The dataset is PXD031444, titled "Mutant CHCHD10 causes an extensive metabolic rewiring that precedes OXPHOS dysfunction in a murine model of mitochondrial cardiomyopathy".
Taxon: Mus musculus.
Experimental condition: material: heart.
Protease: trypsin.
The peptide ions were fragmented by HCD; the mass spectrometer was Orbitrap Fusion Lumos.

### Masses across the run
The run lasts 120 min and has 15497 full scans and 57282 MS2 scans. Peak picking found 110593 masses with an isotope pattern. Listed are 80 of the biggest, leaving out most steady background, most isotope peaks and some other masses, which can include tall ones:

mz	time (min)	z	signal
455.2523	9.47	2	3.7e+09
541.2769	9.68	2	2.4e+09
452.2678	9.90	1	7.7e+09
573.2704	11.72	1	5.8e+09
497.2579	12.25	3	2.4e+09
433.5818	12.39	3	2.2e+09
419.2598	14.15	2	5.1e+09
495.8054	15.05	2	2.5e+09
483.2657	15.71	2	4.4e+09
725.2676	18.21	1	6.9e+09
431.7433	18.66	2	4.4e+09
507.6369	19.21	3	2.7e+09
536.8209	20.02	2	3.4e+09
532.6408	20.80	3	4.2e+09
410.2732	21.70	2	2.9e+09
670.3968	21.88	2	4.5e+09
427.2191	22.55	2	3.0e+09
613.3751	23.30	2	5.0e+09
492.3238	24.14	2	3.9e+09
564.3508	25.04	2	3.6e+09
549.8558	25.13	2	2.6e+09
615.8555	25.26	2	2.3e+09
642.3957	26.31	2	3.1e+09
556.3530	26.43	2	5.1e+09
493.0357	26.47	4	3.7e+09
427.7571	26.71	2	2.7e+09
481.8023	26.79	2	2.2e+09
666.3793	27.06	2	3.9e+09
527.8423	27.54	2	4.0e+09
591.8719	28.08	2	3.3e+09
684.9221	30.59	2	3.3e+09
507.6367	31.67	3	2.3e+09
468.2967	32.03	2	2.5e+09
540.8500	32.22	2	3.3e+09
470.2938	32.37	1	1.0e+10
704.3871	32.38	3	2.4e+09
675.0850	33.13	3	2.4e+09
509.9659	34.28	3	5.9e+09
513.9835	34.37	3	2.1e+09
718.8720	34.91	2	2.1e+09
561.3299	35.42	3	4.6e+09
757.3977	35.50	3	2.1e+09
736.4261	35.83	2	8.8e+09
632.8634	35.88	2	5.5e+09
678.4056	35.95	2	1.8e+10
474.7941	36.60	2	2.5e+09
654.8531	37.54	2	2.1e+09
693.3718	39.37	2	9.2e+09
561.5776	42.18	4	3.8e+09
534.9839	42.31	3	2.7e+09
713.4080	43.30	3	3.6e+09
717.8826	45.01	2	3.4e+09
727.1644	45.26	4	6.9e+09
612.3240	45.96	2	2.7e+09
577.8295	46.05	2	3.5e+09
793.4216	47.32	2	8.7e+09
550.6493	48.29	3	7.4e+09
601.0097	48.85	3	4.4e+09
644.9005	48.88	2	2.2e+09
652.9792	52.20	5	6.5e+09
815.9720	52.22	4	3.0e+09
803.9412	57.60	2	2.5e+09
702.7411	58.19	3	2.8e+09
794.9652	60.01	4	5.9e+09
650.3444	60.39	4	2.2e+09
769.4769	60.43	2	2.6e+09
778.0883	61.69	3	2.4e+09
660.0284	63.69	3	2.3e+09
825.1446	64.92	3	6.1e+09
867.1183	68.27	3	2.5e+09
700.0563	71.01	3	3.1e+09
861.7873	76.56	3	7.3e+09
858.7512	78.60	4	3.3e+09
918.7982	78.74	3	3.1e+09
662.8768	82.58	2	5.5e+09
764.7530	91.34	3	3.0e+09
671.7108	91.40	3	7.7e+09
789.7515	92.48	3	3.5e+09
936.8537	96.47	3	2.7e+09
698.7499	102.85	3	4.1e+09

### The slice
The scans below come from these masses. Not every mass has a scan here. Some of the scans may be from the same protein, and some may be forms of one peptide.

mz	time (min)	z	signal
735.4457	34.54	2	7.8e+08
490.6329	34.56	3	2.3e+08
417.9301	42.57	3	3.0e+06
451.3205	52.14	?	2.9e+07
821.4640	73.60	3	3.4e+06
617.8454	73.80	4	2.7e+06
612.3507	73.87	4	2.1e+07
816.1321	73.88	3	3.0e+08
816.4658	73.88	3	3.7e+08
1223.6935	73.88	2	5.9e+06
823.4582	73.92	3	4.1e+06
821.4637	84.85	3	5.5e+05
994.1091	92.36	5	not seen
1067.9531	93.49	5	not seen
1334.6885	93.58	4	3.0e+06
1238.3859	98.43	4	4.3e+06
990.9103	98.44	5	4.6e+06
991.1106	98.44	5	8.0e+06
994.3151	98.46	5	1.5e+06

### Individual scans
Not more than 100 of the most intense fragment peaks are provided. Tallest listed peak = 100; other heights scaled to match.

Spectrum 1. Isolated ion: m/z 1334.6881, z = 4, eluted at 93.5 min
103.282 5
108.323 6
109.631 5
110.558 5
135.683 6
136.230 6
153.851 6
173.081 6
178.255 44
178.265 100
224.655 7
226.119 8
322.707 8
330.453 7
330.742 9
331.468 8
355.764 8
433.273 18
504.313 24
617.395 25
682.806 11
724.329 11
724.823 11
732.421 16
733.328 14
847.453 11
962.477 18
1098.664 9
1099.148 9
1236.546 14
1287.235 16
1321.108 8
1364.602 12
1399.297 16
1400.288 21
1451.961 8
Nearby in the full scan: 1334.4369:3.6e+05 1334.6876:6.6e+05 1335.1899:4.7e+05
Call: (tmtpro)-QAIDDDC(cam)NQTGQMTAGLLDWPQGTFASQVTLEGDK(tmtpro)VK(tmtpro)VER picked at isotope +1
P(correct): 85%
From: Electron transfer flavoprotein subunit beta (Etfb, Q9DCW4)
Peak identities: 433.273 b1; 504.313 b2; 617.395 b3; 732.421 b4; 847.453 b5; 962.477 b6; 1098.664 y14(2+); 1236.546 b8; 1364.602 b9; 1399.297 y20(2+)

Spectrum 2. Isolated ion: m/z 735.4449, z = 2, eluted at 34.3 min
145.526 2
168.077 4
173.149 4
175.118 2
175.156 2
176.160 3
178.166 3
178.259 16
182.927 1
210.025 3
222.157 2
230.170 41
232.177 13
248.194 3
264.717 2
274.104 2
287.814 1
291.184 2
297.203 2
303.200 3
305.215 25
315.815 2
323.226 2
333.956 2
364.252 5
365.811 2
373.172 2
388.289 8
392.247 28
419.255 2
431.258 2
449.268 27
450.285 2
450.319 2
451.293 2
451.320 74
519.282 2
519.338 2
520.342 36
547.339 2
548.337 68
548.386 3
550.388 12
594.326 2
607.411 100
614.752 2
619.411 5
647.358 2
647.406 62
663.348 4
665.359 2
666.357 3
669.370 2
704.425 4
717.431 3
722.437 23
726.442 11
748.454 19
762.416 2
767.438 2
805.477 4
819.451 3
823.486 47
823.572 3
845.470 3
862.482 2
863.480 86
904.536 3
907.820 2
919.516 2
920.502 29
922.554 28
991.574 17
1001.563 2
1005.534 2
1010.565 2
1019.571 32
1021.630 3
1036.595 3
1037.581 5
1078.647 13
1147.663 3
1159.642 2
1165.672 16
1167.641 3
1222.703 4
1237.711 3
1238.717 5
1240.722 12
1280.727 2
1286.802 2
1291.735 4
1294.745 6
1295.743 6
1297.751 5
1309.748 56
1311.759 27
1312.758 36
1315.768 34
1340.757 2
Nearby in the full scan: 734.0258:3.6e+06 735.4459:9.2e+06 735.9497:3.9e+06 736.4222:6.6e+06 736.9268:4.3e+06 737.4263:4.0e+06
Call: (tmtpro)-SGVVTDGVK(tmtpro)
P(correct): 99%
From: Electron transfer flavoprotein subunit beta (Etfb, Q9DCW4)
Peak identities: 274.104 TDG internal; 305.215 cleaved tag; 364.252 a1; 373.172 VTDG internal; 392.247 b1; 431.258 b2-H2O; 449.268 b2; 451.320 y1; 520.342 a3; 548.337 b3; 550.388 y2; 607.411 y3; 619.411 a4; 647.406 b4; 704.425 y4-H2O; 722.437 y4; 726.442 precursor-H2O(2+); 748.454 b5; 805.477 y5-H2O; 823.486 y5; 845.470 b6-H2O; 863.480 b6; 904.536 y6-H2O; 920.502 b7; 922.554 y6; 991.574 a8; 1001.563 b8-H2O; 1019.571 b8; 1021.630 y7; 1078.647 y8

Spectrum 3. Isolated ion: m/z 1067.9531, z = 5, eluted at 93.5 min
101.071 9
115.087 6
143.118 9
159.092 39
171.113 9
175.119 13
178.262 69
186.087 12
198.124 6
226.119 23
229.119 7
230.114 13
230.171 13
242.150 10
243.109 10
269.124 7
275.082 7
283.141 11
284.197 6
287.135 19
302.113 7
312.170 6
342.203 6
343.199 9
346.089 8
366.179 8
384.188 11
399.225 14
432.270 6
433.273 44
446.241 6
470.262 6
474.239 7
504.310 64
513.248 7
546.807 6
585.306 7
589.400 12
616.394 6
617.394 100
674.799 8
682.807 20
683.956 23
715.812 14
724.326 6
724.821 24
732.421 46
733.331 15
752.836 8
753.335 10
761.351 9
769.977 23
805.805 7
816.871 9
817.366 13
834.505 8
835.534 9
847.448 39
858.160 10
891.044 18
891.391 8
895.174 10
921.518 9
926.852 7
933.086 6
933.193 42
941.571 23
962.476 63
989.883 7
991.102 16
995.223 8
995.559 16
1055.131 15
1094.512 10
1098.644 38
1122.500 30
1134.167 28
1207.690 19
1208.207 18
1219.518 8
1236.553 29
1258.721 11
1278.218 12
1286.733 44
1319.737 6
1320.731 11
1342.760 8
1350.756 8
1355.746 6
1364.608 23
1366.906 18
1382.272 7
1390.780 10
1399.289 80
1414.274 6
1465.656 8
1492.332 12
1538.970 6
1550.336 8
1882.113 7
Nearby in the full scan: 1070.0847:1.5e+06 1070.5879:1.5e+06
Call: (tmtpro)-QAIDDDC(cam)NQTGQMTAGLLDWPQGTFASQVTLEGDK(tmtpro)VK(tmtpro)VER picked at isotope +1
P(correct): 98%
From: Electron transfer flavoprotein subunit beta (Etfb, Q9DCW4)
Peak identities: 101.071 imm Q; 143.118 GL-CO internal; 159.092 imm W; 171.113 GL internal; 175.119 y1; 186.087 GQ internal; 198.124 PQ-CO internal; 226.119 PQ internal; 229.119 ID internal; 230.114 QT internal; 242.150 AGL internal; 243.109 NQ internal; 275.082 C(cam)N internal; 283.141 PQG internal; 284.197 GLL internal; 287.135 y2-NH3; 302.113 DW internal; 342.203 LLD internal; 343.199 TAGL internal; 346.089 DDD internal; 384.188 PQGT internal; 399.225 GLLD internal; 433.273 b1; 504.310 b2; 589.400 a3; 617.394 b3; 683.956 y6(2+); 732.421 b4; 769.977 y8(2+); 834.505 y9(2+); 835.534 y4; 847.448 b5; 858.160 y18(3+); 891.044 y10(2+); 933.193 y20(3+); 941.571 y11(2+); 962.476 b6; 991.102 y12(2+); 995.223 y21(3+); 995.559 y21(3+)+i; 1055.131 y13(2+); 1094.512 a7; 1098.644 y14(2+); 1122.500 b7; 1134.167 y15(2+); 1207.690 y16(2+); 1219.518 b8-NH3; 1236.553 b8; 1278.218 y18-NH3(2+); 1286.733 y18(2+); 1350.756 y19(2+); 1364.608 b9; 1366.906 y6; 1390.780 y20-NH3(2+); 1399.289 y20(2+); 1465.656 b10; 1492.332 y21(2+); 1882.113 y11

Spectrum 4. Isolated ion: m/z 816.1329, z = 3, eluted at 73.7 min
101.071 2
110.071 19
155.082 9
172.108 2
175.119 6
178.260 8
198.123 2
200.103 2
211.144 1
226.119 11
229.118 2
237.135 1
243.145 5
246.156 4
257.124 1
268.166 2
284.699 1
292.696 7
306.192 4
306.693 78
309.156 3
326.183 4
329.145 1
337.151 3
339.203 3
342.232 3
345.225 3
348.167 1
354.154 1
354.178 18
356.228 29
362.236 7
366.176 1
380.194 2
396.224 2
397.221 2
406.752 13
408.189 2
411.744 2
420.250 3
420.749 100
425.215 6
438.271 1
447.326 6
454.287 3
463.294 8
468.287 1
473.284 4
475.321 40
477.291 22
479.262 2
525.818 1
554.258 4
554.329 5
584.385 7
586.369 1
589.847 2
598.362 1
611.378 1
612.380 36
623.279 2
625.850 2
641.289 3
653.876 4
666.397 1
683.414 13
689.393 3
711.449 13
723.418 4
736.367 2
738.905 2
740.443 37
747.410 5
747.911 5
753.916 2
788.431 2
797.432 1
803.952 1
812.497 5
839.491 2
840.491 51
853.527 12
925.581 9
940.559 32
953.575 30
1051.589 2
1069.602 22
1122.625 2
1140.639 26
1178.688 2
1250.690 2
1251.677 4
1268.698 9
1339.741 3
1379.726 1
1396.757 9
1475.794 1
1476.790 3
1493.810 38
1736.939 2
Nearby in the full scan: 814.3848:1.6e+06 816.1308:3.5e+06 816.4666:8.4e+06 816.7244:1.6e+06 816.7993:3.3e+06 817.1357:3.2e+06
Call: (tmtpro)-GIHVEIPGAQAESLGPLQVAR
P(correct): 99%
From: Electron transfer flavoprotein subunit beta (Etfb, Q9DCW4)
Peak identities: 101.071 imm Q; 110.071 imm H; 155.082 PG internal; 172.108 AQ-CO internal; 175.119 y1; 200.103 AQ internal; 211.144 IP internal; 226.119 PGA internal; 229.118 VE internal; 237.135 HV internal; 246.156 y2; 257.124 GAQ internal; 268.166 IPG internal; 306.693 b3(2+); 329.145 QAE internal; 339.203 PLQ internal; 345.225 y3; 348.167 HVE-H2O internal; 354.178 PGAQ internal; 356.228 b4(2+); 362.236 b1; 366.176 HVE internal; 396.224 GPLQ internal; 411.744 b5-H2O(2+); 420.749 b5(2+); 425.215 PGAQA internal; 438.271 PLQV internal; 447.326 a2; 468.287 b6-H2O(2+); 473.284 y4; 475.321 b2; 477.291 b6(2+); 479.262 IHVE internal; 525.818 b7(2+); 554.258 PGAQAE internal; 554.329 b8(2+); 584.385 a3; 586.369 y5; 589.847 b9(2+); 612.380 b3; 625.850 y12-H2O(2+); 653.876 b10(2+); 666.397 y6-NH3; 689.393 b11(2+); 711.449 b4; 723.418 y7-NH3; 740.443 y7; 747.410 y15(2+); 747.911 y15(2+)+i; 753.916 b12(2+); 788.431 b13-H2O(2+); 797.432 b13(2+); 803.952 y16(2+); 812.497 a5; 840.491 b5; 853.527 y8; 925.581 a6; 940.559 y9; 953.575 b6; 1051.589 b18(2+); 1069.602 y10; 1122.625 y11-H2O; 1140.639 y11; 1178.688 b9; 1250.690 y12-H2O; 1251.677 y12-NH3; 1268.698 y12; 1339.741 y13; 1379.726 y14-NH3; 1396.757 y14; 1475.794 y15-H2O; 1476.790 y15-NH3; 1493.810 y15

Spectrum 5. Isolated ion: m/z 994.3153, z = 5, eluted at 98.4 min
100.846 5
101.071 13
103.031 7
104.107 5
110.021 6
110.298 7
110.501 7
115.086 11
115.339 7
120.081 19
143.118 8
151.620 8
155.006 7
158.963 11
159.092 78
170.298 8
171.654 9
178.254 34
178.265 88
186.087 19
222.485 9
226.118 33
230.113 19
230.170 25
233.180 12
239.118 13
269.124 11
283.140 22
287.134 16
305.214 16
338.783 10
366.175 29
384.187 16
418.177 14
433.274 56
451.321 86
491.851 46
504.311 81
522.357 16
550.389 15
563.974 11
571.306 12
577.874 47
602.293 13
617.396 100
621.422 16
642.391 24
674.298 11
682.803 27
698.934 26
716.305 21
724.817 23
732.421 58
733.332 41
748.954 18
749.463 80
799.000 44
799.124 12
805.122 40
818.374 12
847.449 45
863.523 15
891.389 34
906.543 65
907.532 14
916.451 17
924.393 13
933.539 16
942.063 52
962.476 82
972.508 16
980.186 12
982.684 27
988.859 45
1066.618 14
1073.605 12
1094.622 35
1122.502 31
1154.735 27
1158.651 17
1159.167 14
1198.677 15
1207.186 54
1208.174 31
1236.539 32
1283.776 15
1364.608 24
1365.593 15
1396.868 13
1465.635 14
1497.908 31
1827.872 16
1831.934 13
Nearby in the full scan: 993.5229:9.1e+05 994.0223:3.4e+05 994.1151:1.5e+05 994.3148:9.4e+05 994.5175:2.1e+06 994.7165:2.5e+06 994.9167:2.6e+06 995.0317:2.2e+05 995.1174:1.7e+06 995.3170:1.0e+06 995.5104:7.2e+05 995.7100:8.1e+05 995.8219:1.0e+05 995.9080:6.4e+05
Call: (tmtpro)-QAIDDDC(cam)NQTGQM(ox)TAGLLDWPQGTFASQVTLEGDK(tmtpro)VK(tmtpro) picked at isotope +1
P(correct): 45%
Next best: (tmtpro)-QAIDDDC(cam)NQTGQMTAGLLDW(ox)PQGTFASQVTLEGDK(tmtpro)VK(tmtpro) picked at isotope +1 - 40%
Positional isomers that this scan does not fully resolve.
From: Electron transfer flavoprotein subunit beta (Etfb, Q9DCW4)
Peak identities (best match): 101.071 imm Q; 120.081 imm F; 159.092 imm W; 186.087 GQ internal; 226.118 PQ internal; 230.113 QT internal; 269.124 QTG-H2O internal; 283.140 PQG internal; 287.134 QTG internal; 305.214 cleaved tag; 384.187 PQGT internal; 433.274 b1; 451.321 y1; 491.851 y3(2+); 504.311 b2; 550.389 y2; 577.874 y5(2+); 602.293 PQGTFA internal; 617.396 b3; 642.391 y6(2+); 698.934 y7(2+); 732.421 b4; 749.463 y8(2+); 799.000 y9(2+); 805.122 y17(3+); 847.449 b5; 906.543 y11(2+); 933.539 y12-NH3(2+); 942.063 y12(2+); 962.476 b6; 982.684 y3; 1094.622 y15(2+); 1122.502 b7; 1154.735 y5; 1158.651 y16(2+); 1198.677 y17-NH3(2+); 1207.186 y17(2+); 1236.539 b8; 1283.776 y6; 1364.608 b9; 1396.868 y7; 1465.635 b10; 1497.908 y8

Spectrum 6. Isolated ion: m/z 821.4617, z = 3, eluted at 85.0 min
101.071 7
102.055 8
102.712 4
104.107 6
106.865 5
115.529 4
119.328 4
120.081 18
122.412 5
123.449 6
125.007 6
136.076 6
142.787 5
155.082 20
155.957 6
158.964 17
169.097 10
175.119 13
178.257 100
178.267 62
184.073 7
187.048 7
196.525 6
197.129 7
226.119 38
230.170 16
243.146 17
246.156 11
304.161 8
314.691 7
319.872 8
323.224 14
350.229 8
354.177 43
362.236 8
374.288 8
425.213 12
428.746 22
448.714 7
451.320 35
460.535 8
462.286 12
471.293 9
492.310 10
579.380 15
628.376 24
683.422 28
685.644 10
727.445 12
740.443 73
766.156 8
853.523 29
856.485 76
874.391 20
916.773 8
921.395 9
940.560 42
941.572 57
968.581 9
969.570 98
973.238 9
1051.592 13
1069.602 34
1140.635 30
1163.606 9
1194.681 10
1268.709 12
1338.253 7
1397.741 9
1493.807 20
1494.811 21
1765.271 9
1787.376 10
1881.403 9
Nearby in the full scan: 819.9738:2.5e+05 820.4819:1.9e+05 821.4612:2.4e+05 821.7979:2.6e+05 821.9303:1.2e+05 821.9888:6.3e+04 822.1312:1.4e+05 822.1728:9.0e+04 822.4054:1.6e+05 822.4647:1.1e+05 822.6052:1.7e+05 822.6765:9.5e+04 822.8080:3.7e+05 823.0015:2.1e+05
Relative to scan 4, this peptide measures about 15.99 Da heavier. Shared peaks include scan 4's y2, y7, y8, y9, y10, y11, y12 and y15. Moved by the same mass, divided by the ion's charge: scan 4's b3 to 628.376, b3(2+) to 314.691, b4 to 727.445, b5 to 856.485, b5(2+) to 428.746.
Call: (tmtpro)-GIH(ox)VEIPGAQAESLGPLQVAR
P(correct): 75%
From: Electron transfer flavoprotein subunit beta (Etfb, Q9DCW4), if the peptide is right
Peak identities: 101.071 imm Q; 102.055 imm E; 155.082 PG internal; 175.119 y1; 226.119 PGA internal; 246.156 y2; 314.691 b3(2+); 354.177 PGAQ internal; 362.236 b1; 425.213 PGAQA internal; 428.746 b5(2+); 628.376 b3; 683.422 y6; 727.445 b4; 740.443 y7; 853.523 y8; 856.485 b5; 940.560 y9; 941.572 a6; 969.570 b6; 1051.592 y10-H2O; 1069.602 y10; 1140.635 y11; 1194.681 b9; 1268.709 y12; 1493.807 y15; 1494.811 y15+i

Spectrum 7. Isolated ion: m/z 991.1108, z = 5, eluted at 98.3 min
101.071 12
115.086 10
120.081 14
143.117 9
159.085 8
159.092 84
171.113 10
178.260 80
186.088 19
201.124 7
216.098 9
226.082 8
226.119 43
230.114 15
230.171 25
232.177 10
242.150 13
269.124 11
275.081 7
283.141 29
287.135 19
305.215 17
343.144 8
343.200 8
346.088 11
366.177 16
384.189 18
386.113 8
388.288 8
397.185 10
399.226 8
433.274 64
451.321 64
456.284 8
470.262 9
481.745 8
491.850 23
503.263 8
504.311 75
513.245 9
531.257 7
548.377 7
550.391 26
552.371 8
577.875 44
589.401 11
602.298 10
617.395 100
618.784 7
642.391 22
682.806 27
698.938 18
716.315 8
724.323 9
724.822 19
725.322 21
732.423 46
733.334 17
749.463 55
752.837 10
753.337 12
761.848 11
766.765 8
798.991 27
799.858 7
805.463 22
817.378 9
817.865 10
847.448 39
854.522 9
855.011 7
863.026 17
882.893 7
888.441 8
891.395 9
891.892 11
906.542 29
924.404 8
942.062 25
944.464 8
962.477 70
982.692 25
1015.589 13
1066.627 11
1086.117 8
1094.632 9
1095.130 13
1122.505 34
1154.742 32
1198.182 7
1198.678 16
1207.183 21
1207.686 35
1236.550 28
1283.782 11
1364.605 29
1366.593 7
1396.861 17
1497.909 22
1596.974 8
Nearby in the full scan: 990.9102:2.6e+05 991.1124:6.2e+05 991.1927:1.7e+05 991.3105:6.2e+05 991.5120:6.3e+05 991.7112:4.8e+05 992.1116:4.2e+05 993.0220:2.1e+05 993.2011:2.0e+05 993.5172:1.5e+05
Call: (tmtpro)-QAIDDDC(cam)NQTGQMTAGLLDWPQGTFASQVTLEGDK(tmtpro)VK(tmtpro) picked at isotope +1
P(correct): 98%
From: Electron transfer flavoprotein subunit beta (Etfb, Q9DCW4)
Peak identities: 101.071 imm Q; 120.081 imm F; 143.117 GL-CO internal; 159.092 imm W; 171.113 GL internal; 186.088 GQ internal; 201.124 VT internal; 216.098 SQ internal; 226.119 PQ internal; 230.114 QT internal; 242.150 AGL internal; 269.124 QTG-H2O internal; 275.081 C(cam)N internal; 283.141 PQG internal; 287.135 QTG internal; 305.215 cleaved tag; 343.200 TAGL internal; 346.088 DDD internal; 384.189 PQGT internal; 399.226 GLLD internal; 433.274 b1; 451.321 y1; 491.850 y3(2+); 504.311 b2; 531.257 PQGTF internal; 550.391 y2; 577.875 y5(2+); 589.401 a3; 602.298 PQGTFA internal; 617.395 b3; 642.391 y6(2+); 698.938 y7(2+); 732.423 b4; 749.463 y8(2+); 798.991 y9(2+); 847.448 b5; 863.026 y10(2+); 906.542 y11(2+); 942.062 y12(2+); 944.464 b6-H2O; 962.477 b6; 982.692 y3; 1015.589 y13(2+); 1086.117 y15-NH3(2+); 1094.632 y15(2+); 1095.130 y15(2+)+i; 1122.505 b7; 1154.742 y5; 1198.182 y17-H2O(2+); 1198.678 y17-NH3(2+); 1207.183 y17(2+); 1207.686 y17(2+)+i; 1236.550 b8; 1283.782 y6; 1364.605 b9; 1396.861 y7; 1497.909 y8; 1596.974 y9

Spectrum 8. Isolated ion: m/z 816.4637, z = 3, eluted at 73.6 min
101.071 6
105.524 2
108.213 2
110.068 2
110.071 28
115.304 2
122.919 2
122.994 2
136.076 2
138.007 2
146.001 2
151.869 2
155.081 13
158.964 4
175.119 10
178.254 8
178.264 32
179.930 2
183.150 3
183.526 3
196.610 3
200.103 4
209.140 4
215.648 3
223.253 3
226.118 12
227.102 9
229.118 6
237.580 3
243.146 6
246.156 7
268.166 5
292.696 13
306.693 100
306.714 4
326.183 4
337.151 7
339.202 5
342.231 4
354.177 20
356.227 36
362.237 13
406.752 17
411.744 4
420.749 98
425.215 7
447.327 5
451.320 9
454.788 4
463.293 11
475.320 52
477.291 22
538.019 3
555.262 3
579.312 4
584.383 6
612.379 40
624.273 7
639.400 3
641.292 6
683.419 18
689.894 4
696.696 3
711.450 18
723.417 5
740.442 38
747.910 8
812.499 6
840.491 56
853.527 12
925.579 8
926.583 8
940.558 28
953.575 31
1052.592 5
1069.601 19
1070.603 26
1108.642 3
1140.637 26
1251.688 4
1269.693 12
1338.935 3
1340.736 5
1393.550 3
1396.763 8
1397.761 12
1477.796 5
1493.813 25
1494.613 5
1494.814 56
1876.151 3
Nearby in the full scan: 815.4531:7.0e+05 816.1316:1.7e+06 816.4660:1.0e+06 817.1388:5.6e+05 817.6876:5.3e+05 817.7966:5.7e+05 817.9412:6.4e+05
Relative to scan 4, this peptide measures about 0.99 Da heavier. Recurring here: that scan's b6(2+), y1, y2, y7, y8, y9, y10 and y11. Shifted by that mass: scan 4's y12 to 1269.693.
Call: (tmtpro)-GIHVEIPGAQ(deam)AESLGPLQVAR
P(correct): 50%
Next best: (tmtpro)-GIHVEIPGAQAESLGPLQVAR picked at isotope +1 - 35%
The extra dalton could be deamidation or an isotope peak.
From: Electron transfer flavoprotein subunit beta (Etfb, Q9DCW4)
Peak identities (best match): 101.071 imm Q; 110.071 imm H; 155.081 PG internal; 175.119 y1; 226.118 PGA internal; 229.118 VE internal; 246.156 y2; 268.166 IPG internal; 306.693 b3(2+); 339.202 PLQ internal; 356.227 b4(2+); 362.237 b1; 411.744 b5-H2O(2+); 420.749 b5(2+); 447.327 a2; 475.320 b2; 477.291 b6(2+); 584.383 a3; 612.379 b3; 683.419 y6; 711.450 b4; 723.417 y7-NH3; 740.442 y7; 812.499 a5; 840.491 b5; 853.527 y8; 925.579 a6; 926.583 a6+i; 940.558 y9; 953.575 b6; 1069.601 y10; 1140.637 y11; 1269.693 y12

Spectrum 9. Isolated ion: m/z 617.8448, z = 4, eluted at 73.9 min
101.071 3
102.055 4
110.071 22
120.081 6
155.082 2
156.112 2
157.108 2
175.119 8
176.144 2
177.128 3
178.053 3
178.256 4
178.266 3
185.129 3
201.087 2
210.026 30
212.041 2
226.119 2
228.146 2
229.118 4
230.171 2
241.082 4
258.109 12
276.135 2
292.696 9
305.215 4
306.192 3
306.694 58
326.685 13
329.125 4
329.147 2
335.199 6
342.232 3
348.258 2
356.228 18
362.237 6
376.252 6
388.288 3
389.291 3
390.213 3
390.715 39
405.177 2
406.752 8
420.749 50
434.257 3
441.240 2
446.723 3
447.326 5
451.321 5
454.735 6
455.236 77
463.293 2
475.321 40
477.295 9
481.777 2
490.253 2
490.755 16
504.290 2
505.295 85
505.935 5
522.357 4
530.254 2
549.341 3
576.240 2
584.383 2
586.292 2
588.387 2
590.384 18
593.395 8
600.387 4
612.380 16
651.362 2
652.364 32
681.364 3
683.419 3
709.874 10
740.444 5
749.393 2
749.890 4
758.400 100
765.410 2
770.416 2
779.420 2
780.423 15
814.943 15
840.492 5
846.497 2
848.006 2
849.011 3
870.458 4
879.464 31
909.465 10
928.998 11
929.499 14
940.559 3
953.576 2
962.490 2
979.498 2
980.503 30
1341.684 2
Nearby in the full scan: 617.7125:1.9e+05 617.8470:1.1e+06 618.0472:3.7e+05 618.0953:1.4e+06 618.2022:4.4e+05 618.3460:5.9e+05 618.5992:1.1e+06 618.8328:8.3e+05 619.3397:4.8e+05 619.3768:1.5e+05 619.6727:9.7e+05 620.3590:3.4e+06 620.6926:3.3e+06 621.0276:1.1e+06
Against scan 4, this peptide measures about 21.97 Da heavier. Recurring here: scan 4's b4(2+), b5, b5(2+), b6, b6(2+), y1, y7 and y9. Moved by the same mass, divided by the ion's charge: scan 4's y15(2+) to 758.400, y16(2+) to 814.943.
Call: (tmtpro)-GIHVEIPGAQAESLGPLQVAR and a sodium ion in place of a proton (+21.982 Da), position not fixed by the fragments
P(correct): 90%
From: Electron transfer flavoprotein subunit beta (Etfb, Q9DCW4)
Peak identities: 101.071 imm Q; 102.055 imm E; 110.071 imm H; 155.082 PG internal; 157.108 y1-H2O; 175.119 y1; 226.119 PGA internal; 228.146 y2-H2O; 229.118 VE internal; 305.215 cleaved tag; 306.694 b3(2+); 356.228 b4(2+); 362.237 b1; 420.749 b5(2+); 447.326 a2; 475.321 b2; 477.295 b6(2+); 576.240 PGAQAE(na) internal; 584.383 a3; 612.380 b3; 681.364 y13(2+); 683.419 y6; 709.874 y14(2+); 740.444 y7; 749.393 y15-H2O(2+); 749.890 y15-NH3(2+); 758.400 y15(2+); 814.943 y16(2+); 840.492 b5; 870.458 y17-H2O(2+); 879.464 y17(2+); 928.998 y18(2+); 929.499 y18(2+)+i; 940.559 y9; 953.576 b6

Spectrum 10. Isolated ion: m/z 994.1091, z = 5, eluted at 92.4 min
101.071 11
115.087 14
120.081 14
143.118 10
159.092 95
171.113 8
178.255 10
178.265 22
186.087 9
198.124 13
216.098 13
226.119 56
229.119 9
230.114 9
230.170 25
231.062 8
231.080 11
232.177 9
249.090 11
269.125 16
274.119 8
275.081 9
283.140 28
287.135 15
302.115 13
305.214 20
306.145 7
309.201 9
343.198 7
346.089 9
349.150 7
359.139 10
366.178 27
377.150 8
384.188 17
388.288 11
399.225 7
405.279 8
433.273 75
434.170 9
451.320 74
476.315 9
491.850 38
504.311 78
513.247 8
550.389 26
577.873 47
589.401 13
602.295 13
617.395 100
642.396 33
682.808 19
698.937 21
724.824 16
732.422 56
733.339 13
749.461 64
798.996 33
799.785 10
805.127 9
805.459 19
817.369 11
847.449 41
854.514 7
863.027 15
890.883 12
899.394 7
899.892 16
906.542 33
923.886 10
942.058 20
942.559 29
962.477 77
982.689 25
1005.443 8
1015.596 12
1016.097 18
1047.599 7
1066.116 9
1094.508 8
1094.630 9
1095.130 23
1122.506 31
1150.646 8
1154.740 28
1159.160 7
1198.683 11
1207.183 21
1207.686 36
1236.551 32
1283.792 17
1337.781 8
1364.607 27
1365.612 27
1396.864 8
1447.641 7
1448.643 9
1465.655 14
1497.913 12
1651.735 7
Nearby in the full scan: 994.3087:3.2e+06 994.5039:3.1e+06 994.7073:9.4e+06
Call: (tmtpro)-QAIDDDC(cam)NQTGQM(ox)TAGLLDWPQGTFASQVTLEGDK(tmtpro)VK(tmtpro)
P(correct): 99%
From: Electron transfer flavoprotein subunit beta (Etfb, Q9DCW4)
Peak identities: 101.071 imm Q; 120.081 imm F; 143.118 GL-CO internal; 159.092 imm W; 171.113 GL internal; 186.087 GQ internal; 198.124 PQ-CO internal; 216.098 SQ internal; 226.119 PQ internal; 229.119 ID internal; 230.114 QT internal; 231.062 DD internal; 231.080 M(ox)T-H2O internal; 249.090 M(ox)T internal; 269.125 QTG-H2O internal; 274.119 DW-CO internal; 275.081 C(cam)N internal; 283.140 PQG internal; 287.135 QTG internal; 302.115 DW internal; 305.214 cleaved tag; 306.145 GTF internal; 343.198 TAGL internal; 346.089 DDD internal; 359.139 QM(ox)T-H2O internal; 377.150 QM(ox)T internal; 384.188 PQGT internal; 399.225 GLLD internal; 405.279 a1; 433.273 b1; 434.170 TGQM(ox) internal; 451.320 y1; 476.315 a2; 491.850 y3(2+); 504.311 b2; 550.389 y2; 577.873 y5(2+); 589.401 a3; 602.295 PQGTFA internal; 617.395 b3; 642.396 y6(2+); 698.937 y7(2+); 732.422 b4; 749.461 y8(2+); 798.996 y9(2+); 805.127 y17(3+); 805.459 y17(3+)+i; 847.449 b5; 854.514 y10-NH3(2+); 863.027 y10(2+); 906.542 y11(2+); 942.058 y12(2+); 942.559 y12(2+)+i; 962.477 b6; 982.689 y3; 1015.596 y13(2+); 1016.097 y13(2+)+i; 1066.116 y14(2+); 1094.508 a7; 1094.630 y15(2+); 1095.130 y15(2+)+i; 1122.506 b7; 1154.740 y5; 1207.183 y17(2+); 1207.686 y17(2+)+i; 1236.551 b8; 1283.792 y6; 1364.607 b9; 1365.612 b9+i; 1396.864 y7; 1447.641 b10-H2O; 1448.643 b10-NH3; 1465.655 b10; 1497.913 y8

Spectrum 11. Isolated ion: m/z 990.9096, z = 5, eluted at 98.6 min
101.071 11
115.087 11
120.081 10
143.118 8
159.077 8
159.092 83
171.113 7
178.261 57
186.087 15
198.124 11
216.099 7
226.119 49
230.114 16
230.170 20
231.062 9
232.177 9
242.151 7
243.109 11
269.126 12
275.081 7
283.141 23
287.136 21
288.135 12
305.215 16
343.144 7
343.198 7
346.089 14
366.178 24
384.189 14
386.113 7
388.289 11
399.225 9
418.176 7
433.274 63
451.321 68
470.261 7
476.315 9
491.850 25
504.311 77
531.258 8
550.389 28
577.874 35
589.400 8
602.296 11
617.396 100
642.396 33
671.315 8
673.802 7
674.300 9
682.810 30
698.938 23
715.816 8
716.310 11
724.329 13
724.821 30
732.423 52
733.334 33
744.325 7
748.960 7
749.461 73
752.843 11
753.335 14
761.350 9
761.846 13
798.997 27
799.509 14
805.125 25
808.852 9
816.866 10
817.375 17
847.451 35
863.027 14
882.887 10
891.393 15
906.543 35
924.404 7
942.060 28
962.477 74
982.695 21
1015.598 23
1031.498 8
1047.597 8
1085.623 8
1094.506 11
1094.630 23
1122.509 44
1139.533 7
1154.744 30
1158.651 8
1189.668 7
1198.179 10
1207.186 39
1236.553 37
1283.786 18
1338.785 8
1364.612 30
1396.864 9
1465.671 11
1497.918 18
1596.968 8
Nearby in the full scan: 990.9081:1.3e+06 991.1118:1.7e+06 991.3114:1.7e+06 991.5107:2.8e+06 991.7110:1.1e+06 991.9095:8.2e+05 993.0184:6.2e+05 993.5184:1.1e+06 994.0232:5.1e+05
Compared with scan 10, this peptide measures about 16.00 Da lighter. Shared peaks include scan 10's y9(2+), y10(2+), y11(2+), y12(2+), y13(2+), y15(2+), y17(2+) and y17(3+).
Call: (tmtpro)-QAIDDDC(cam)NQTGQMTAGLLDWPQGTFASQVTLEGDK(tmtpro)VK(tmtpro)
P(correct): 99%
From: Electron transfer flavoprotein subunit beta (Etfb, Q9DCW4)
Peak identities: 101.071 imm Q; 120.081 imm F; 143.118 GL-CO internal; 159.077 TG internal; 159.092 imm W; 171.113 GL internal; 186.087 GQ internal; 198.124 PQ-CO internal; 216.099 SQ internal; 226.119 PQ internal; 230.114 QT internal; 231.062 DD internal; 242.151 AGL internal; 243.109 NQ internal; 269.126 QTG-H2O internal; 275.081 C(cam)N internal; 283.141 PQG internal; 287.136 QTG internal; 305.215 cleaved tag; 343.198 TAGL internal; 346.089 DDD internal; 384.189 PQGT internal; 399.225 GLLD internal; 418.176 TGQM internal; 433.274 b1; 451.321 y1; 476.315 a2; 491.850 y3(2+); 504.311 b2; 531.258 PQGTF internal; 550.389 y2; 577.874 y5(2+); 589.400 a3; 602.296 PQGTFA internal; 617.396 b3; 642.396 y6(2+); 698.938 y7(2+); 732.423 b4; 749.461 y8(2+); 798.997 y9(2+); 805.125 y17(3+); 847.451 b5; 863.027 y10(2+); 906.543 y11(2+); 942.060 y12(2+); 962.477 b6; 982.695 y3; 1015.598 y13(2+); 1085.623 y15-H2O(2+); 1094.630 y15(2+); 1122.509 b7; 1154.744 y5; 1158.651 y16(2+); 1198.179 y17-H2O(2+); 1207.186 y17(2+); 1236.553 b8; 1283.786 y6; 1364.612 b9; 1396.864 y7; 1465.671 b10; 1497.918 y8

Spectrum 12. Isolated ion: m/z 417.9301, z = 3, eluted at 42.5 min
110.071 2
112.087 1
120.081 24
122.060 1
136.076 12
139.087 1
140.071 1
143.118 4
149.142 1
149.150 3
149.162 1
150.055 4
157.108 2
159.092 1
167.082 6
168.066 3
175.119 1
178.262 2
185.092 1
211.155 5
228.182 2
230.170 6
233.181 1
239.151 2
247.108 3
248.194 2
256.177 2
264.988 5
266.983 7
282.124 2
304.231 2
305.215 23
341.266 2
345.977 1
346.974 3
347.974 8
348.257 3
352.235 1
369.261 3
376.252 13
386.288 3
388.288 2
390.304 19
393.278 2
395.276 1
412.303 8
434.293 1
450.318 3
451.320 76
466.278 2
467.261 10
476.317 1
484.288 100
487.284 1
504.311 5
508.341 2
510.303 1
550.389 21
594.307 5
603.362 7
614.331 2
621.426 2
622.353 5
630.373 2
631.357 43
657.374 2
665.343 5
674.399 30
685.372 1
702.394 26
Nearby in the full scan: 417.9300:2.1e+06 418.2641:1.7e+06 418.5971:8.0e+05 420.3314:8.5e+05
Call: RVIDFAVK(tmtpro)
P(correct): 99%
From: Electron transfer flavoprotein subunit beta (Etfb, Q9DCW4)
Peak identities: 112.087 imm R-NH3; 120.081 b2-NH3(2+); 228.182 a2; 239.151 b2-NH3; 256.177 b2; 305.215 cleaved tag; 341.266 a3; 352.235 b3-NH3; 369.261 b3; 434.293 y1-NH3; 451.320 y1; 466.278 b4-H2O; 467.261 b4-NH3; 484.288 b4; 550.389 y2; 603.362 a5; 614.331 b5-NH3; 621.426 y3; 631.357 b5; 674.399 a6; 685.372 b6-NH3; 702.394 b6

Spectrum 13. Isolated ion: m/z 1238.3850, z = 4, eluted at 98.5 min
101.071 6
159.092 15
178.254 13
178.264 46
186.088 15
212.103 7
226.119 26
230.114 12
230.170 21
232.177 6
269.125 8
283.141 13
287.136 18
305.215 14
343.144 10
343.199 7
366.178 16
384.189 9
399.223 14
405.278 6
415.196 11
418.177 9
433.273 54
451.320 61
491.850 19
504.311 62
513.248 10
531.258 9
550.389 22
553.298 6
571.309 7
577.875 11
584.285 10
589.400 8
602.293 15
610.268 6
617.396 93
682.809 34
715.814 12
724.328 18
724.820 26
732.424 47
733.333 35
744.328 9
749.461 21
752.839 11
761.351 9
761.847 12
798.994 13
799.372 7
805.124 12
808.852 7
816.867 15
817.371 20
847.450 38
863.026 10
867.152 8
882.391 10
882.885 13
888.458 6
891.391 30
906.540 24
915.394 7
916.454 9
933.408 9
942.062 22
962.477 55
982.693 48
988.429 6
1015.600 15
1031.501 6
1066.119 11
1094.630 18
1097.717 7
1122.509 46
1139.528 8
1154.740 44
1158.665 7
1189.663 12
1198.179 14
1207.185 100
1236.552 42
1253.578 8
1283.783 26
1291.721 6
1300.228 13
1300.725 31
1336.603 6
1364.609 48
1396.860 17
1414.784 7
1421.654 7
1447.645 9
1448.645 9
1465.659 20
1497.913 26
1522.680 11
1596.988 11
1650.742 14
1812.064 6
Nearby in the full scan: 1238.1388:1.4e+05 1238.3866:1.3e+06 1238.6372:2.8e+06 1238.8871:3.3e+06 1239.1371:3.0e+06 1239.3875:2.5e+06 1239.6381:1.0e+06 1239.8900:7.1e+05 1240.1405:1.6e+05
The same neutral mass as scan 11, at another charge and at about the same time. The peaks in common include that scan's y10(2+), y11(2+), y12(2+), y13(2+), y15(2+), y16(2+), y17(2+) and y17(3+).
Call: (tmtpro)-QAIDDDC(cam)NQTGQMTAGLLDWPQGTFASQVTLEGDK(tmtpro)VK(tmtpro)
P(correct): 99%
From: Electron transfer flavoprotein subunit beta (Etfb, Q9DCW4)
Peak identities: 101.071 imm Q; 159.092 imm W; 186.088 GQ internal; 212.103 QT-H2O internal; 226.119 PQ internal; 230.114 QT internal; 269.125 QTG-H2O internal; 283.141 PQG internal; 287.136 QTG internal; 305.215 cleaved tag; 343.199 TAGL internal; 384.189 PQGT internal; 399.223 GLLD internal; 405.278 a1; 415.196 LDW internal; 418.177 TGQM internal; 433.273 b1; 451.320 y1; 491.850 y3(2+); 504.311 b2; 531.258 PQGTF internal; 550.389 y2; 577.875 y5(2+); 589.400 a3; 602.293 PQGTFA internal; 617.396 b3; 732.424 b4; 749.461 y8(2+); 798.994 y9(2+); 805.124 y17(3+); 847.450 b5; 863.026 y10(2+); 867.152 y18(3+); 906.540 y11(2+); 942.062 y12(2+); 962.477 b6; 982.693 y3; 1015.600 y13(2+); 1066.119 y14(2+); 1094.630 y15(2+); 1097.717 y4; 1122.509 b7; 1154.740 y5; 1158.665 y16(2+); 1198.179 y17-H2O(2+); 1207.185 y17(2+); 1236.552 b8; 1283.783 y6; 1291.721 y18-NH3(2+); 1300.228 y18(2+); 1300.725 y18(2+)+i; 1364.609 b9; 1396.860 y7; 1447.645 b10-H2O; 1448.645 b10-H2O+i; 1465.659 b10; 1497.913 y8; 1522.680 b11; 1596.988 y9; 1650.742 b12; 1812.064 y11

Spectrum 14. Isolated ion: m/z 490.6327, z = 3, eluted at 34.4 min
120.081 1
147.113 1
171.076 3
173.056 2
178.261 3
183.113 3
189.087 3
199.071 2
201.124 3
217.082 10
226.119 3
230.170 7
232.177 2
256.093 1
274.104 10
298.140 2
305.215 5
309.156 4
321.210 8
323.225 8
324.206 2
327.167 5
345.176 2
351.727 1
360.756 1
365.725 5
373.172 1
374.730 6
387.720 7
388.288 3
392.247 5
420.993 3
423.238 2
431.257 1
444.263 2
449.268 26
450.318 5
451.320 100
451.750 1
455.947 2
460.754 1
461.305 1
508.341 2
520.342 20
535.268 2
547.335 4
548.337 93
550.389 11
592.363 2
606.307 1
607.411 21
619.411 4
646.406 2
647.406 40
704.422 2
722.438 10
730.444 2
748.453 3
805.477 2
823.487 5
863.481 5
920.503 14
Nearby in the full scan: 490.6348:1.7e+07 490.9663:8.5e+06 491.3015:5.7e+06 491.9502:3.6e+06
Same neutral mass as scan 2, at another charge and at about the same time. Shared peaks include that scan's b5, b6, b7, y1, y2, y3, y4 and y5.
Call: (tmtpro)-SGVVTDGVK(tmtpro)
P(correct): 99%
From: Electron transfer flavoprotein subunit beta (Etfb, Q9DCW4)
Peak identities: 173.056 DG internal; 183.113 VT-H2O internal; 189.087 TD-CO internal; 199.071 TD-H2O internal; 201.124 VT internal; 217.082 TD internal; 256.093 TDG-H2O internal; 274.104 TDG internal; 305.215 cleaved tag; 373.172 VTDG internal; 392.247 b1; 431.257 b2-H2O; 449.268 b2; 451.320 y1; 520.342 a3; 548.337 b3; 550.389 y2; 607.411 y3; 619.411 a4; 647.406 b4; 704.422 y4-H2O; 722.438 y4; 730.444 b5-H2O; 748.453 b5; 805.477 y5-H2O; 823.487 y5; 863.481 b6; 920.503 b7

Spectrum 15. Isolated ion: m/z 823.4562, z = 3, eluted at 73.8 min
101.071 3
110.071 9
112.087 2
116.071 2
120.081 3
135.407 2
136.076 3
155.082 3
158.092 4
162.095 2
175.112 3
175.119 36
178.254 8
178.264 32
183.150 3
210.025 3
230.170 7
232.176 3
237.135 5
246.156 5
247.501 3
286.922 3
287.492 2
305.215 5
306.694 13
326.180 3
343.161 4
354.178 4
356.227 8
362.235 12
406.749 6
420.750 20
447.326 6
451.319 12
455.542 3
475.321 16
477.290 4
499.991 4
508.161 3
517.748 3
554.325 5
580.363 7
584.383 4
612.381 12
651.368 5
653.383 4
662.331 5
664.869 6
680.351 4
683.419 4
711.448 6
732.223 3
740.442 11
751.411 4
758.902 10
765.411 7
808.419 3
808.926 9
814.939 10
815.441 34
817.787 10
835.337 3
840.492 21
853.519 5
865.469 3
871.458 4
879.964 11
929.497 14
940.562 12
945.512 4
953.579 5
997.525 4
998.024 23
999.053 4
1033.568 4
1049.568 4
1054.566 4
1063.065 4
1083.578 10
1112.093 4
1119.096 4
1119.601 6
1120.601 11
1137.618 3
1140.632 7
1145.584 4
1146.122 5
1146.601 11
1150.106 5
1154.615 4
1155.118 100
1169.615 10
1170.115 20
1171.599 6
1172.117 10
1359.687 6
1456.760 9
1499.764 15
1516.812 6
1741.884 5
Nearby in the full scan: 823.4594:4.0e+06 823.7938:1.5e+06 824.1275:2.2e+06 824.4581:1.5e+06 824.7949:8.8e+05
The same neutral mass and time as scan 9, whose b5, b5(2+), b6, b6(2+), y6, y7, y9 and y16(2+) recur. So it is probably the same peptide, though this scan can't settle it alone.
Call: not identified

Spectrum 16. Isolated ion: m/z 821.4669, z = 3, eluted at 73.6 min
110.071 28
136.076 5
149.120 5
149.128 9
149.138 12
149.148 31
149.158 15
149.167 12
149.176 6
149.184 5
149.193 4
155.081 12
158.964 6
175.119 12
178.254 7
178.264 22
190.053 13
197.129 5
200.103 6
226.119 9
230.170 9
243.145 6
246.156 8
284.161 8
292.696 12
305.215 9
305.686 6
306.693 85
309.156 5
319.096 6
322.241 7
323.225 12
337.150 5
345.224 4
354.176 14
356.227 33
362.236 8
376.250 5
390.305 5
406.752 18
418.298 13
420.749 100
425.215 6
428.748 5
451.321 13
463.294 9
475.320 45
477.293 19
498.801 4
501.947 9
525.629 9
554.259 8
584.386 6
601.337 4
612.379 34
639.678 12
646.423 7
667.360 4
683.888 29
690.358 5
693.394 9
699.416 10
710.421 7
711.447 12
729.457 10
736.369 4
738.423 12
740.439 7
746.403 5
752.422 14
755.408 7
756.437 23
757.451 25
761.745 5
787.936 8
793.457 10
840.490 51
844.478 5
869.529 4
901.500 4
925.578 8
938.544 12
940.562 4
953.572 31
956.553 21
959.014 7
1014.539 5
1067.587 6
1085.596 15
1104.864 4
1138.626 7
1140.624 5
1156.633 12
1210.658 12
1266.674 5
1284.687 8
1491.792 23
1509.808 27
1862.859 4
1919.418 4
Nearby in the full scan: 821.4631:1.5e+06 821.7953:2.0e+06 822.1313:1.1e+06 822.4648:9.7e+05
Against scan 4, the neutral mass is about 16.00 Da heavier. The peaks in common include that scan's b4(2+), b5, b5(2+), b6, b6(2+), y1, y2 and y3. Moved by the same mass: that scan's y7 to 756.437, y8 to 869.529, y9 to 956.553, y10 to 1085.596, y11 to 1156.633.
Call: (tmtpro)-GIHVEIPGAQAESLGP(ox)LQVAR
P(correct): 70%
From: Electron transfer flavoprotein subunit beta (Etfb, Q9DCW4), if the peptide is right
Peak identities: 110.071 imm H; 155.081 PG internal; 175.119 y1; 200.103 AQ internal; 226.119 PGA internal; 246.156 y2; 284.161 LGP(ox) internal; 305.215 cleaved tag; 306.693 b3(2+); 345.224 y3; 354.176 PGAQ internal; 356.227 b4(2+); 362.236 b1; 420.749 b5(2+); 425.215 PGAQA internal; 475.320 b2; 477.293 b6(2+); 554.259 PGAQAE internal; 584.386 a3; 612.379 b3; 699.416 y6; 711.447 b4; 746.403 y15-H2O(2+); 755.408 y15(2+); 756.437 y7; 840.490 b5; 869.529 y8; 925.578 a6; 938.544 y9-H2O; 953.572 b6; 956.553 y9; 1067.587 y10-H2O; 1085.596 y10; 1138.626 y11-H2O; 1156.633 y11; 1266.674 y12-H2O; 1284.687 y12; 1491.792 y15-H2O; 1509.808 y15

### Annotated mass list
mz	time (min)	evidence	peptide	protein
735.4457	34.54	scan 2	(tmtpro)-SGVVTDGVK(tmtpro)	Etfb
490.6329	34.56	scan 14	(tmtpro)-SGVVTDGVK(tmtpro)	Etfb
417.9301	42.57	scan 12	RVIDFAVK(tmtpro)	Etfb
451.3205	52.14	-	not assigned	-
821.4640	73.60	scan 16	(tmtpro)-GIHVEIPGAQAESLGP(ox)LQVAR (uncertain)	Etfb, if the peptide is right
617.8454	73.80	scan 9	(tmtpro)-GIHVEIPGAQAESLGPLQVAR, carrying a sodium ion in place of a proton (+21.982 Da) at an undetermined site	Etfb
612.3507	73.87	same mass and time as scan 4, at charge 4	(tmtpro)-GIHVEIPGAQAESLGPLQVAR	Etfb
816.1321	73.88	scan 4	(tmtpro)-GIHVEIPGAQAESLGPLQVAR	Etfb
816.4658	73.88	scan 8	(tmtpro)-GIHVEIPGAQ(deam)AESLGPLQVAR (uncertain)	Etfb
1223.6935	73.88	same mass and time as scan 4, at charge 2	(tmtpro)-GIHVEIPGAQAESLGPLQVAR	Etfb
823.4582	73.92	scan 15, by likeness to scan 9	(tmtpro)-GIHVEIPGAQAESLGPLQVAR and a sodium ion in place of a proton (+21.982 Da), position not fixed by the fragments	Etfb
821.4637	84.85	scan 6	(tmtpro)-GIH(ox)VEIPGAQAESLGPLQVAR (uncertain)	Etfb, if the peptide is right
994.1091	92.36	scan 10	(tmtpro)-QAIDDDC(cam)NQTGQM(ox)TAGLLDWPQGTFASQVTLEGDK(tmtpro)VK(tmtpro)	Etfb
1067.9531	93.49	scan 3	(tmtpro)-QAIDDDC(cam)NQTGQMTAGLLDWPQGTFASQVTLEGDK(tmtpro)VK(tmtpro)VER picked at isotope +1	Etfb
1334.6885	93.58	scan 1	(tmtpro)-QAIDDDC(cam)NQTGQMTAGLLDWPQGTFASQVTLEGDK(tmtpro)VK(tmtpro)VER picked at isotope +1	Etfb
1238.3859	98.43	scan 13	(tmtpro)-QAIDDDC(cam)NQTGQMTAGLLDWPQGTFASQVTLEGDK(tmtpro)VK(tmtpro)	Etfb
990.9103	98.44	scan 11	(tmtpro)-QAIDDDC(cam)NQTGQMTAGLLDWPQGTFASQVTLEGDK(tmtpro)VK(tmtpro)	Etfb
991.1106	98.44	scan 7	(tmtpro)-QAIDDDC(cam)NQTGQMTAGLLDWPQGTFASQVTLEGDK(tmtpro)VK(tmtpro) picked at isotope +1	Etfb
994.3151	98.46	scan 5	(tmtpro)-QAIDDDC(cam)NQTGQM(ox)TAGLLDWPQGTFASQVTLEGDK(tmtpro)VK(tmtpro) picked at isotope +1 (site uncertain)	Etfb

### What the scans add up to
- Scans 1, 2, 3, 4, 5, 7, 8, 9, 10, 11, 12, 13 and 14: 5 peptides of Electron transfer flavoprotein subunit beta (Etfb, Q9DCW4). These scans cover residues 12-19, 27-35, 86-106 and 125-164 of its 255 residues. Scans 6 and 16 may belong here too.